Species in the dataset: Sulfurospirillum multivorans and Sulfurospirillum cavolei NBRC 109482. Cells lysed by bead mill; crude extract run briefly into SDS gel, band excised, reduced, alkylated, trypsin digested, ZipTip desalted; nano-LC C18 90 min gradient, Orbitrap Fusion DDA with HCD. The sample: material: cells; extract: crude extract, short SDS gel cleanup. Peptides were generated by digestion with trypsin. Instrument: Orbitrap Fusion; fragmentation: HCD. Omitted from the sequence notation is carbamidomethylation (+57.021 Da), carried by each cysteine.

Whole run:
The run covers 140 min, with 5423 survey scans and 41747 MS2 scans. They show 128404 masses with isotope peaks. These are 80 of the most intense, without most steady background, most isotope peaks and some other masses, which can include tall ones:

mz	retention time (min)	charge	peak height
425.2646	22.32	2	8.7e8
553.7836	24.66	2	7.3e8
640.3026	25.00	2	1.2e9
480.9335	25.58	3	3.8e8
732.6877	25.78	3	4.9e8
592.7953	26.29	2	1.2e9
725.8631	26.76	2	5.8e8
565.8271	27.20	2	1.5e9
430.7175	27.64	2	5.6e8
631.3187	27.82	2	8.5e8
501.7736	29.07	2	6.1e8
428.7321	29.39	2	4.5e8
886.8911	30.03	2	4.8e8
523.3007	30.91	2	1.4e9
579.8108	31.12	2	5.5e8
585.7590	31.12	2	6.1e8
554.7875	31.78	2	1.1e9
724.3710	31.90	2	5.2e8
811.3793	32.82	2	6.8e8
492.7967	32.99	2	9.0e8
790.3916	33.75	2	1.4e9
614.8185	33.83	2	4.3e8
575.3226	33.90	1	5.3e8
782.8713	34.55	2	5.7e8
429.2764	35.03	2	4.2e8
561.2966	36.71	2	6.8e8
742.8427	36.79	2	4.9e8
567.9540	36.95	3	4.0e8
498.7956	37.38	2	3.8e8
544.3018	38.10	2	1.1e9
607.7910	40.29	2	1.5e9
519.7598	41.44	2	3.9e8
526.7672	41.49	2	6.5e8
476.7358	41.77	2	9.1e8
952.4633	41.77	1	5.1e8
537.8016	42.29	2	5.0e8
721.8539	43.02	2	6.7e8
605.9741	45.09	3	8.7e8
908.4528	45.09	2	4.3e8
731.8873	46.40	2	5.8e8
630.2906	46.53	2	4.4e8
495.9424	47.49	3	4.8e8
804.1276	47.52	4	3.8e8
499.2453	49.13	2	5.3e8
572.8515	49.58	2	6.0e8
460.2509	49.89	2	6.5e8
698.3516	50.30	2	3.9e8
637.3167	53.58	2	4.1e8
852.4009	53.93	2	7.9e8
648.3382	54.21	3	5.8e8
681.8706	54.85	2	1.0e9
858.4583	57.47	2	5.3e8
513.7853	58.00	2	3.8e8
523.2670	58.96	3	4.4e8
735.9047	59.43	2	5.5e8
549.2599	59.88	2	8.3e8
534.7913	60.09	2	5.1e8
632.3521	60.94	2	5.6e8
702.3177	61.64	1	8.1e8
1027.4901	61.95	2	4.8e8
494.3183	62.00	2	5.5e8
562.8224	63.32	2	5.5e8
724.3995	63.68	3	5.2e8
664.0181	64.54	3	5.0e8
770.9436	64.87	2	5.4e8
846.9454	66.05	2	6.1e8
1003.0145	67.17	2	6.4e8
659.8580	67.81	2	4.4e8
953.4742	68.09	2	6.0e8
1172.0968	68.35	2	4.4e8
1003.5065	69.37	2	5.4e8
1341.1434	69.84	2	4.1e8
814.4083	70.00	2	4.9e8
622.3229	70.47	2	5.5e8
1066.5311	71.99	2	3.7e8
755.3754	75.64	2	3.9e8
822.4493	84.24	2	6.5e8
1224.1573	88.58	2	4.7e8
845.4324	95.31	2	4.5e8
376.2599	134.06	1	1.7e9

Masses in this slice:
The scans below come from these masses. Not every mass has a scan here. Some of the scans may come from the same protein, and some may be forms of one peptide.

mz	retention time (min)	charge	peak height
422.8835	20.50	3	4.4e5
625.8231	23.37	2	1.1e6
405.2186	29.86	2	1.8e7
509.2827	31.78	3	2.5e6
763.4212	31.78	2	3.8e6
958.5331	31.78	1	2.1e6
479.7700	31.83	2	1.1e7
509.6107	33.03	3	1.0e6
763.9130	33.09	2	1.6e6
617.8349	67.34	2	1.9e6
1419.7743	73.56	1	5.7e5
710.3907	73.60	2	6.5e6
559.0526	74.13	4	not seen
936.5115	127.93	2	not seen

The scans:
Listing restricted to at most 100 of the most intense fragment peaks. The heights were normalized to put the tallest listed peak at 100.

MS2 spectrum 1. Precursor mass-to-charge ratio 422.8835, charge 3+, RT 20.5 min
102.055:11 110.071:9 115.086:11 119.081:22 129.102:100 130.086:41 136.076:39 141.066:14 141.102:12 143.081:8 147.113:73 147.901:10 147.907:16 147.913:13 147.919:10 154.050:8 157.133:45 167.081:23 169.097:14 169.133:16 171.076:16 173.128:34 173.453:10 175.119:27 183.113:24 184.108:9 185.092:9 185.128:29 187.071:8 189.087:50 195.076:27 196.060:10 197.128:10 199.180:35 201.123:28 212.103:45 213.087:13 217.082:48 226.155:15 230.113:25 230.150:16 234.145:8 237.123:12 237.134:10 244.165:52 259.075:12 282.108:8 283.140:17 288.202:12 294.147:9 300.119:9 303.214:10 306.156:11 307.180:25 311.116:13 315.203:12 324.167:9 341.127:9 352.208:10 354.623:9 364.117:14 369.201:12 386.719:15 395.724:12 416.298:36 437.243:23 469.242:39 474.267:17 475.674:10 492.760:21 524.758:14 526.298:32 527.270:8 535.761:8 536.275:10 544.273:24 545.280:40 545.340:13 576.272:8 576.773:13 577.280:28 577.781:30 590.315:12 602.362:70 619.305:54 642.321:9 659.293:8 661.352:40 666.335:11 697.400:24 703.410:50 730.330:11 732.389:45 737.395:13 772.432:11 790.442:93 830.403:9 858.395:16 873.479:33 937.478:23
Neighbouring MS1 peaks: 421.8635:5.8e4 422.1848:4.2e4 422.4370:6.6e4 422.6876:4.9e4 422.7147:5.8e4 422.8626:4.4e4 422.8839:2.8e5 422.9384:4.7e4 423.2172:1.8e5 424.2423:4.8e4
Best match: ISEM[Oxidation]STGELRK
Chance of being right: 0.99
Identified fragments:
  147.113 y_1 +K
  303.214 y_2 +R
  416.298 y_3 +L
  545.340 y_4 +E
  602.362 y_5 +G
  703.410 y_6 +T
  352.208 y_6 2+
  790.442 y_7 +S
  395.724 y_7 2+
  937.478 y_8 +M[Oxidation]
  469.242 y_8 2+
  577.280 y_10 2+ +SE
  201.123 b_2 +IS
  129.102 y_1-H2O
  130.086 y_1-NH3
  772.432 y_7-H2O
  386.719 y_7-H2O 2+
  873.479 y_8-CH4SO
  437.243 y_8-CH4SO 2+
  524.758 y_9-H2O 2+
  545.280 y_10-CH4SO 2+
  183.113 b_2-H2O
  173.128 a_2
  364.117 int(SEM[Oxidation])
  102.055 E immonium
  577.781 y_10 2+ M+1

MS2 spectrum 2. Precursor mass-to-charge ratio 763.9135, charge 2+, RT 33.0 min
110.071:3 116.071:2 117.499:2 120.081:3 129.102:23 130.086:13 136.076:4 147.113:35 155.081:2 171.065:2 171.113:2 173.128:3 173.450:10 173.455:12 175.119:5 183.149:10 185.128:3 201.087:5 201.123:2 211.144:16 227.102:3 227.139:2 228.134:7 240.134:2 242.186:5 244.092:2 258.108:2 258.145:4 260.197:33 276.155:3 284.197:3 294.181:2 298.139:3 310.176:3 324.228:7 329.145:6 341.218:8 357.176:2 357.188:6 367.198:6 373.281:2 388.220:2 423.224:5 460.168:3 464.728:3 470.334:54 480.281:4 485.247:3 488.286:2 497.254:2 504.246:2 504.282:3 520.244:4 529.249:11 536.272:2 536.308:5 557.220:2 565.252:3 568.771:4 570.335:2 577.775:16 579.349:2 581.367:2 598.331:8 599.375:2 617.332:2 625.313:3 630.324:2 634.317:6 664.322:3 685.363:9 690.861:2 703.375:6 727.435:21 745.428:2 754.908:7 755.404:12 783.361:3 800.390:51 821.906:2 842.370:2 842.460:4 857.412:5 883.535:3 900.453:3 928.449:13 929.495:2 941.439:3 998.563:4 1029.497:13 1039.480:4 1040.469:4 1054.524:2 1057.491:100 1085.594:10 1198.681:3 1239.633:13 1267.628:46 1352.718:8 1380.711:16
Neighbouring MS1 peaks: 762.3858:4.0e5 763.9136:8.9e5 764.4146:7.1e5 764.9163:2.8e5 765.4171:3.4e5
Best match: RAEQLSN[Deamidated]GAEPLIK
Chance of being right: 0.99
Identified fragments:
  147.113 y_1 +K
  260.197 y_2 +I
  373.281 y_3 +L
  470.334 y_4 +P
  599.375 y_5 +E
  727.435 y_7 +GA
  842.460 y_8 +N[Deamidated]
  929.495 y_9 +S
  357.188 b_3 +RAE
  485.247 b_4 +Q
  598.331 b_5 +L
  685.363 b_6 +S
  800.390 b_7 +N[Deamidated]
  857.412 b_8 +G
  928.449 b_9 +A
  464.728 b_9 2+
  1057.491 b_10 +E
  529.249 b_10 2+
  577.775 b_11 2+ +P
  1267.628 b_12 +L
  634.317 b_12 2+
  1380.711 b_13 +I
  690.861 b_13 2+
  129.102 y_1-H2O
  130.086 y_1-NH3
  242.186 y_2-H2O
  581.367 y_5-H2O
  1352.718 y_13-H2O
  783.361 b_7-NH3
  1039.480 b_10-H2O
  1040.469 b_10-NH3
  520.244 b_10-H2O 2+
  568.771 b_11-H2O 2+
  625.313 b_12-H2O 2+
  570.335 a_5
  900.453 a_9
  1029.497 a_10
  1239.633 a_12
  754.908 p-H2O 2+
  755.404 p-NH3 2+
  173.128 int(LS-CO)
  183.149 int(PL-CO)
  201.087 int(AE)
  201.123 int(LS)
  211.144 int(PL)
  227.102 int(EP)
  244.092 int(N[Deamidated]GA)
  258.108 int(EQ)
  298.139 int(AEP)
  324.228 int(PLI)
  329.145 int(AEQ)

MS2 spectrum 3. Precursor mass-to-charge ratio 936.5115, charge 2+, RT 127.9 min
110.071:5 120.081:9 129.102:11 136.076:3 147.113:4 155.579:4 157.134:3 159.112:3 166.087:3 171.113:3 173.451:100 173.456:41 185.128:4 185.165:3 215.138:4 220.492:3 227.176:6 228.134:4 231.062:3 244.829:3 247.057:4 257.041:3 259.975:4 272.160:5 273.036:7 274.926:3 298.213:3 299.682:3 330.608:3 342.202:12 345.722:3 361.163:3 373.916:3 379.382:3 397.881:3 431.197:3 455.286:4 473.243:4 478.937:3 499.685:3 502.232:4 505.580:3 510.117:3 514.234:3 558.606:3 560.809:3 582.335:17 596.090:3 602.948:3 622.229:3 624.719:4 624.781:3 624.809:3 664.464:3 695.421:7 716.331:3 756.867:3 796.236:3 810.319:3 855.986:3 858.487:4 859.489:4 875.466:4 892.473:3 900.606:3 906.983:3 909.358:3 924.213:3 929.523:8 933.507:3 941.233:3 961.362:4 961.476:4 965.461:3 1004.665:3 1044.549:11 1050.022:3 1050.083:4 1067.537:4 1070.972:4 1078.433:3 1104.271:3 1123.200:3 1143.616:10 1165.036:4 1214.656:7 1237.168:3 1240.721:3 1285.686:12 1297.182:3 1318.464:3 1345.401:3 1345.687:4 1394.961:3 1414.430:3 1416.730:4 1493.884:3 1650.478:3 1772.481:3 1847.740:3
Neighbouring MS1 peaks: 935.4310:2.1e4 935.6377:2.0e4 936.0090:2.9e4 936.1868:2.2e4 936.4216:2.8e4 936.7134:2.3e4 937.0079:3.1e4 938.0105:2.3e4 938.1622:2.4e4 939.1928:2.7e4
Best match: unassigned

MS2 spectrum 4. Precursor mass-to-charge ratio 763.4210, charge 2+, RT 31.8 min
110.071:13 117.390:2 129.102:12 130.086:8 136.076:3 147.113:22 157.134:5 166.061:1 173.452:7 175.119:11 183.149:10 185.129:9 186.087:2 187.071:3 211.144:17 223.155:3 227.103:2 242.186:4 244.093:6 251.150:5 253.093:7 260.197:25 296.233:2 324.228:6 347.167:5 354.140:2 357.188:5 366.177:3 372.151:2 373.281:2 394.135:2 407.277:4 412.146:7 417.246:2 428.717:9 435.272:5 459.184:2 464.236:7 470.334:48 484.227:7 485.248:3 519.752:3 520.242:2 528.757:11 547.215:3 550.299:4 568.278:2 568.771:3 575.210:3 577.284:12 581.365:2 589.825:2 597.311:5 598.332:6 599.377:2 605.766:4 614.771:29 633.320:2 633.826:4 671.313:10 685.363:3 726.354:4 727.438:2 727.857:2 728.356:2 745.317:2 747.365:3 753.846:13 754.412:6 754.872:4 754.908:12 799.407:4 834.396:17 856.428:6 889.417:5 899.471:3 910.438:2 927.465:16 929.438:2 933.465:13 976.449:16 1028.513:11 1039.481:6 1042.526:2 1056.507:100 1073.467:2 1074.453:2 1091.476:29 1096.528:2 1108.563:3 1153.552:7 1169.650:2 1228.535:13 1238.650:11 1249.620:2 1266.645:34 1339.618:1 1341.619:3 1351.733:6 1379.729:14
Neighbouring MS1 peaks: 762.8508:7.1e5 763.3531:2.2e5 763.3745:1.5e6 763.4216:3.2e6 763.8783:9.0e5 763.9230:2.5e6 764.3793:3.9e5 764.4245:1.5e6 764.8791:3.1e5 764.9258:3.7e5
Against scan 2, this peptide measures about 0.98 Da lighter. Recurring here: that scan's b_5, b_6, y_1, y_2, y_3, y_4, y_5 and y_7. Moved by the same mass, divided by the ion's charge: scan 2's b_7 to 799.407, b_8 to 856.428, b_9 to 927.465, b_9 2+ to 464.236, b_10 to 1056.507.
Best match: RAEQLSNGAEPLIK
Chance of being right: 0.99
Identified fragments:
  147.113 y_1 +K
  260.197 y_2 +I
  373.281 y_3 +L
  470.334 y_4 +P
  599.377 y_5 +E
  727.438 y_7 +GA
  1169.650 y_11
  357.188 b_3 +RAE
  485.248 b_4 +Q
  598.332 b_5 +L
  685.363 b_6 +S
  799.407 b_7 +N
  856.428 b_8 +G
  428.717 b_8 2+
  927.465 b_9 +A
  464.236 b_9 2+
  1056.507 b_10 +E
  528.757 b_10 2+
  1153.552 b_11 +P
  577.284 b_11 2+
  1266.645 b_12 +L
  633.826 b_12 2+
  1379.729 b_13 +I
  129.102 y_1-H2O
  130.086 y_1-NH3
  242.186 y_2-H2O
  581.365 y_5-H2O
  1351.733 y_13-H2O
  910.438 b_9-NH3
  1039.481 b_10-NH3
  519.752 b_10-H2O 2+
  520.242 b_10-NH3 2+
  568.278 b_11-H2O 2+
  568.771 b_11-NH3 2+
  1249.620 b_12-NH3
  899.471 a_9
  1028.513 a_10
  1238.650 a_12
  754.412 p-H2O 2+
  754.908 p-NH3 2+
  183.149 int(PL-CO)
  211.144 int(PL)
  227.103 int(EP)
  324.228 int(PLI)
  372.151 int(NGAE)

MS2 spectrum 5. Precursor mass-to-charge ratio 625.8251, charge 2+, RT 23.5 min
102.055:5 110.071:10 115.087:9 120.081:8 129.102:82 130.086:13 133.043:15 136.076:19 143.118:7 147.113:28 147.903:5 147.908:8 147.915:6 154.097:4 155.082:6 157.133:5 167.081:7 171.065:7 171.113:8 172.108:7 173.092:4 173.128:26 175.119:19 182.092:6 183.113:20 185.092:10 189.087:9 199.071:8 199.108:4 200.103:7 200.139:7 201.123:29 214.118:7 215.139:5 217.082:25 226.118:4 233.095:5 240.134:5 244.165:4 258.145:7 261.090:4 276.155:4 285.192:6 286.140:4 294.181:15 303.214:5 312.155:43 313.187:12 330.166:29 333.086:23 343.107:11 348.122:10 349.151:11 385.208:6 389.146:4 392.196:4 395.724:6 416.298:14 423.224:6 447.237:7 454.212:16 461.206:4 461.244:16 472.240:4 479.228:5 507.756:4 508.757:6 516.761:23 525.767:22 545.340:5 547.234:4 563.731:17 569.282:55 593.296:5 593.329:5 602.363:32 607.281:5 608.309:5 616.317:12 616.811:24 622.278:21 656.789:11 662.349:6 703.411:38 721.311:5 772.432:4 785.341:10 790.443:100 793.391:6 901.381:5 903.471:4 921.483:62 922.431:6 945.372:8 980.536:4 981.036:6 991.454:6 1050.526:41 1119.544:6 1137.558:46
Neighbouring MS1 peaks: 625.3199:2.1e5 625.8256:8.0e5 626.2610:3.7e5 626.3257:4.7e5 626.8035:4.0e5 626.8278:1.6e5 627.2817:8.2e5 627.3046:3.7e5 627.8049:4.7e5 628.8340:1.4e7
Relative to scan 1, this peptide measures about 15.99 Da lighter. Recurring here: that scan's y_1, y_2, y_3, y_4, y_5, y_6, y_7 and y_7 2+. Shifted by that mass, divided by the ion's charge: that scan's y_8 to 921.483, y_8 2+ to 461.244, y_10 2+ to 569.282.
Best match: ISEMSTGELRK
Chance of being right: 0.99
Identified fragments:
  147.113 y_1 +K
  303.214 y_2 +R
  416.298 y_3 +L
  545.340 y_4 +E
  602.363 y_5 +G
  703.411 y_6 +T
  790.443 y_7 +S
  395.724 y_7 2+
  921.483 y_8 +M
  461.244 y_8 2+
  1050.526 y_9 +E
  525.767 y_9 2+
  1137.558 y_10 +S
  569.282 y_10 2+
  201.123 b_2 +IS
  330.166 b_3 +E
  461.206 b_4 +M
  129.102 y_1-H2O
  130.086 y_1-NH3
  772.432 y_7-H2O
  903.471 y_8-H2O
  516.761 y_9-H2O 2+
  1119.544 y_10-H2O
  183.113 b_2-H2O
  312.155 b_3-H2O
  173.128 a_2
  189.087 int(ST)
  199.071 int(SE-H2O)
  217.082 int(SE)
  233.095 int(EM-CO)
  261.090 int(EM)
  348.122 int(SEM)
  102.055 E immonium

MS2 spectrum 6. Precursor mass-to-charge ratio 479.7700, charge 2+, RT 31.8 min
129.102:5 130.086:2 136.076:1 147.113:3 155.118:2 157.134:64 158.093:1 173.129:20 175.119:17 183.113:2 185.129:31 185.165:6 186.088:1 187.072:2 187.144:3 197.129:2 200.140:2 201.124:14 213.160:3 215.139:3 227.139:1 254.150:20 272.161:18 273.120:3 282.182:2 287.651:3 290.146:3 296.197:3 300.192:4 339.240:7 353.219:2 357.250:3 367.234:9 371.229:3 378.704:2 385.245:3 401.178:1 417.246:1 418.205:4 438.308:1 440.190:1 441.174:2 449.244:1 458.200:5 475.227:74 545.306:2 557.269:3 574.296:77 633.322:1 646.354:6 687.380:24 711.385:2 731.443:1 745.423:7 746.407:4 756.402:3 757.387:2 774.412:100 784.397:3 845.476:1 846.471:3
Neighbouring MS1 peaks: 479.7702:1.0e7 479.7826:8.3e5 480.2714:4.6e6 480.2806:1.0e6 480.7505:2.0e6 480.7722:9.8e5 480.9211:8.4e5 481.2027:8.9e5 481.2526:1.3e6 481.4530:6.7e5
Best match: ALSLVGQDR
Chance of being right: 0.99
Identified fragments:
  175.119 y_1 +R
  290.146 y_2 +D
  418.205 y_3 +Q
  475.227 y_4 +G
  574.296 y_5 +V
  287.651 y_5 2+
  687.380 y_6 +L
  774.412 y_7 +S
  185.129 b_2 +AL
  272.161 b_3 +S
  385.245 b_4 +L
  158.093 y_1-NH3
  273.120 y_2-NH3
  401.178 y_3-NH3
  458.200 y_4-NH3
  557.269 y_5-NH3
  756.402 y_7-H2O
  757.387 y_7-NH3
  378.704 y_7-H2O 2+
  254.150 b_3-H2O
  367.234 b_4-H2O
  157.134 a_2
  357.250 a_4
  173.129 int(LS-CO)
  183.113 int(LS-H2O)
  185.165 int(LV-CO)
  186.088 int(GQ)
  201.124 int(LS)
  213.160 int(LV)
  282.182 int(SLV-H2O)
  300.192 int(SLV)

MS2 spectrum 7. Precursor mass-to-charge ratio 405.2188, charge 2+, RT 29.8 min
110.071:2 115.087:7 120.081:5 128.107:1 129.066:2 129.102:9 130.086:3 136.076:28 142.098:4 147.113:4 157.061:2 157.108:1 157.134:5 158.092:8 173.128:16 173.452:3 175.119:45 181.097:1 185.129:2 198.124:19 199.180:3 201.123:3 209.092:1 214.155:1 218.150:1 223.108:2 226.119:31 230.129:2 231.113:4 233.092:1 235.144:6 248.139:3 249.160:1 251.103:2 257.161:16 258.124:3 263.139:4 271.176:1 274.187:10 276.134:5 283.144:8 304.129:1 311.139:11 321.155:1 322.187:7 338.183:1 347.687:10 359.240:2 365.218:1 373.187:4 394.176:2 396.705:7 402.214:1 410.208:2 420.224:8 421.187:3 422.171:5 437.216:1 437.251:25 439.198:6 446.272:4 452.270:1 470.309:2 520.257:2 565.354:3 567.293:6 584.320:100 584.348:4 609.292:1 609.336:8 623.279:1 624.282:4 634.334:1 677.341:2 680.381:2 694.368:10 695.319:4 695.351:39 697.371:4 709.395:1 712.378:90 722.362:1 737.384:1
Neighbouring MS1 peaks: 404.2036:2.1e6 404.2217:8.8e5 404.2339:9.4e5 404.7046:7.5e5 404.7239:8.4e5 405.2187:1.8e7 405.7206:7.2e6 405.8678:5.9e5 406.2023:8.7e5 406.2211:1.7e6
Best match: unassigned

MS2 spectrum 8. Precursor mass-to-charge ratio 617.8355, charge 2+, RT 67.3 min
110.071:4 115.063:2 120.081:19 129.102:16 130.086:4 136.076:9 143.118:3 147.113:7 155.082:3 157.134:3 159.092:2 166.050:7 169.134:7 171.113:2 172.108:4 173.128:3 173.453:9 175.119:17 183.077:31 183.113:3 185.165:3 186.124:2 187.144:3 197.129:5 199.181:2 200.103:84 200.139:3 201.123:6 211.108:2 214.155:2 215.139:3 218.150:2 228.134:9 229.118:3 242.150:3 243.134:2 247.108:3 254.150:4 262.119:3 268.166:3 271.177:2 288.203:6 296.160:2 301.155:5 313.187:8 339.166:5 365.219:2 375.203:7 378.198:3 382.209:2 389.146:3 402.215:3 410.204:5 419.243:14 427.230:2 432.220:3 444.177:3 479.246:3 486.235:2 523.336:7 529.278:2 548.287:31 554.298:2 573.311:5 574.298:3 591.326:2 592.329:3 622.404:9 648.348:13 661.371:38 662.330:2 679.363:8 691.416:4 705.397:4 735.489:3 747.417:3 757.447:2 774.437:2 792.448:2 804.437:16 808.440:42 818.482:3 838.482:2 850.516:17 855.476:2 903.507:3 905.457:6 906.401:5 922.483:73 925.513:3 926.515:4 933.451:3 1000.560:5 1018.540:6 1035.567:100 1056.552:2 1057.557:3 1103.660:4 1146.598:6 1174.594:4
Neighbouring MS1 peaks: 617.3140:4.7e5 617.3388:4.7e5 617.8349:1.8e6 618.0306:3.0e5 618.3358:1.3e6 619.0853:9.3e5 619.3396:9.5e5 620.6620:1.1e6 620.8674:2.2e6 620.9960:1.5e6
Best match: AQLNFIEMIR
Chance of being right: 0.99
Identified fragments:
  175.119 y_1 +R
  288.203 y_2 +I
  419.243 y_3 +M
  548.287 y_4 +E
  661.371 y_5 +I
  808.440 y_6 +F
  922.483 y_7 +N
  1035.567 y_8 +L
  200.103 b_2 +AQ
  313.187 b_3 +L
  427.230 b_4 +N
  574.298 b_5 +F
  271.177 y_2-NH3
  402.215 y_3-NH3
  905.457 y_7-NH3
  1018.540 y_8-NH3
  1146.598 y_9-NH3
  573.311 y_9-H2O 2+
  183.077 b_2-NH3
  296.160 b_3-NH3
  410.204 b_4-NH3
  172.108 a_2
  200.139 int(LN-CO)
  214.155 int(QL-CO)
  215.139 int(IE-CO)
  228.134 int(LN)
  242.150 int(QL)
  243.134 int(IE)
  262.119 int(NF)
  375.203 int(LNF)
  120.081 F immonium
Likely also present: LADRLGVEAMISLTSSGK, 3+, precursor 616.67. Ions: y_1 147.113, y_4 378.198, y_5 479.246, y_6 592.329, y_7 679.363, y_8 792.448, b_9 925.513, b_10 1056.552

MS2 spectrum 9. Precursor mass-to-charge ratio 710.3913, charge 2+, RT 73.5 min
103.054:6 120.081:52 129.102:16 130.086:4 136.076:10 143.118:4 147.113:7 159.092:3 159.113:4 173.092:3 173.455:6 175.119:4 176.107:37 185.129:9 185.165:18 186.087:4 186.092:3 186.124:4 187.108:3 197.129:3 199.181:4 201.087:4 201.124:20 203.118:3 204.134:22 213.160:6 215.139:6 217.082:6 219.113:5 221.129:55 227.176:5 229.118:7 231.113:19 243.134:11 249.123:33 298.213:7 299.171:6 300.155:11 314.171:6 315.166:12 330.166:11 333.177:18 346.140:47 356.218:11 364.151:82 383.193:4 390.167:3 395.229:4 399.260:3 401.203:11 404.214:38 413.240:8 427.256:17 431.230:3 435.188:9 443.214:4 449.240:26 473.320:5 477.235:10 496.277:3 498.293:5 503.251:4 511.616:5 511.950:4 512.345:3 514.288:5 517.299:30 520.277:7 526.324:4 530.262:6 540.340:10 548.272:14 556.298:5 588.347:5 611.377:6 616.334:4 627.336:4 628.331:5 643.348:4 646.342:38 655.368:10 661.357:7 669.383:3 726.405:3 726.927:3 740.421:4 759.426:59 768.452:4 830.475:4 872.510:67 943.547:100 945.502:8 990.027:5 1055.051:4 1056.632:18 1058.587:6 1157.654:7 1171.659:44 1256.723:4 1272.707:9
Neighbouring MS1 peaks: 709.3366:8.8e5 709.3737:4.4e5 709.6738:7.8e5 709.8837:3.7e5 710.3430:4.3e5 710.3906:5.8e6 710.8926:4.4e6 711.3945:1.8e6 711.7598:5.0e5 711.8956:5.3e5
Best match: FTDIALLEIAEGK
Chance of being right: 0.99
Identified fragments:
  147.113 y_1 +K
  204.134 y_2 +G
  333.177 y_3 +E
  404.214 y_4 +A
  517.299 y_5 +I
  646.342 y_6 +E
  759.426 y_7 +L
  872.510 y_8 +L
  943.547 y_9 +A
  1056.632 y_10 +I
  1171.659 y_11 +D
  1272.707 y_12 +T
  249.123 b_2 +FT
  364.151 b_3 +D
  477.235 b_4 +I
  548.272 b_5 +A
  661.357 b_6 +L
  129.102 y_1-H2O
  130.086 y_1-NH3
  186.124 y_2-H2O
  187.108 y_2-NH3
  315.166 y_3-H2O
  628.331 y_6-H2O
  231.113 b_2-H2O
  346.140 b_3-H2O
  530.262 b_5-H2O
  643.348 b_6-H2O
  221.129 a_2
  449.240 a_4
  520.277 a_5
  173.092 int(AE-CO)
  185.129 int(IA)
  199.181 int(LL-CO)
  201.087 int(AE)
  201.124 int(DI-CO)
  215.139 int(LE-CO)
  217.082 int(TD)
  227.176 int(LL)
  229.118 int(DI)
  243.134 int(LE)
  298.213 int(IAL)
  300.155 int(DIA)
  314.171 int(EIA)
  330.166 int(TDI)
  356.218 int(LLE)
  401.203 int(TDIA)
  413.240 int(DIAL)
  427.256 int(ALLE)
  443.214 int(EIAE)
  120.081 F immonium

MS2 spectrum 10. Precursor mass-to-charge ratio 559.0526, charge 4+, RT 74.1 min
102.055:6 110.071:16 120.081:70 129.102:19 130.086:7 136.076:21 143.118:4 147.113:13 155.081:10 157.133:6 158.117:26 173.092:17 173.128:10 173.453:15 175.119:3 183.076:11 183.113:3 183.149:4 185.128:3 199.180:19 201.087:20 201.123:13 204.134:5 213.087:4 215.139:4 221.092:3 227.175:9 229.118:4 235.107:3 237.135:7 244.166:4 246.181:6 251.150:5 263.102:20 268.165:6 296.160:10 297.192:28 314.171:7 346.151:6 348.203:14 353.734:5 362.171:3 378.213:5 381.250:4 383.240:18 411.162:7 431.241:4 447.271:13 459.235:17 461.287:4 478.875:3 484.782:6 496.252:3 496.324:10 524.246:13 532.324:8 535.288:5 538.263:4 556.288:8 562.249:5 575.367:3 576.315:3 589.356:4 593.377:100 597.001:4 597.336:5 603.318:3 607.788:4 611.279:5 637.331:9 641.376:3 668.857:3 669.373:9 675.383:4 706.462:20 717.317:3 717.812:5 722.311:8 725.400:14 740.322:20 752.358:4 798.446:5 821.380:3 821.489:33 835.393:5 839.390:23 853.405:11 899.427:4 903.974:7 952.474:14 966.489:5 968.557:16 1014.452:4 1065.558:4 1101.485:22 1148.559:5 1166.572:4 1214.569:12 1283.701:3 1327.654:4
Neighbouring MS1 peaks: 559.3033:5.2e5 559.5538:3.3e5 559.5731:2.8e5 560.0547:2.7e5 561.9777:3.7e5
Best match: EALLSDAHLSEVFDLPLHVK
Chance of being right: 0.99
Identified fragments:
  147.113 y_1 +K
  246.181 y_2 +V
  383.240 y_3 +H
  496.324 y_4 +L
  593.377 y_5 +P
  297.192 y_5 2+
  706.462 y_6 +L
  353.734 y_6 2+
  821.489 y_7 +D
  968.557 y_8 +F
  484.782 y_8 2+
  1283.701 y_11 +SEV
  903.974 y_16 2+
  201.087 b_2 +EA
  314.171 b_3 +L
  1166.572 b_11
  129.102 y_1-H2O
  130.086 y_1-NH3
  183.076 b_2-H2O
  296.160 b_3-H2O
  1148.559 b_11-H2O
  102.055 a_1
  173.092 a_2
  157.133 int(AL-CO)
  173.128 int(LS-CO)
  183.113 int(LS-H2O)
  185.128 int(AL)
  199.180 int(LL-CO)
  201.123 int(LS)
  227.175 int(LL)
  229.118 int(EV)
  235.107 int(FD-CO)
  237.135 int(HV)
  251.150 int(HL)
  263.102 int(FD)
  348.203 int(PLH)
  362.171 int(VFD)
  411.162 int(SDAH)
  447.271 int(PLHV)
  461.287 int(LPLH)
  110.071 H immonium
  120.081 F immonium

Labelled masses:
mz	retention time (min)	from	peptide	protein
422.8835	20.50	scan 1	ISEM[Oxidation]STGELRK	ATPase (A0AA86AMK1)
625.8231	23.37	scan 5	ISEMSTGELRK	ATPase (A0AA86AMK1)
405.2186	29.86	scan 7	not assigned	-
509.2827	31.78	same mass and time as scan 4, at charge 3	RAEQLSNGAEPLIK	rpoZ
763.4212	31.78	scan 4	RAEQLSNGAEPLIK	rpoZ
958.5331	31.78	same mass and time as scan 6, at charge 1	ALSLVGQDR	rpoZ
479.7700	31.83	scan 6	ALSLVGQDR	rpoZ
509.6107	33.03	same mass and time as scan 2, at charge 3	RAEQLSN[Deamidated]GAEPLIK	rpoZ
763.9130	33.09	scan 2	RAEQLSN[Deamidated]GAEPLIK	rpoZ
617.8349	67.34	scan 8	AQLNFIEMIR	ATPase (A0AA86AMK1)
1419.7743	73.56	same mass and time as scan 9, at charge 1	FTDIALLEIAEGK	rpoZ
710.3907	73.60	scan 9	FTDIALLEIAEGK	rpoZ
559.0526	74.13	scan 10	EALLSDAHLSEVFDLPLHVK	ATPase (A0AA86AMK1)
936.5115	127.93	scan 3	not assigned	-

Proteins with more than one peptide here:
- Scans 1, 5, 8 and 10: 3 peptides of ATPase (SMUL_2158, A0AA86AMK1). These scans cover residues 145-155, 182-191 and 231-250 of its 262 residues.
- Scans 2, 4, 6 and 9: 3 peptides of DNA-directed RNA polymerase subunit omega (rpoZ, A0AA86AMB5). These scans cover residues 11-19, 29-42 and 50-62 of its 71 residues.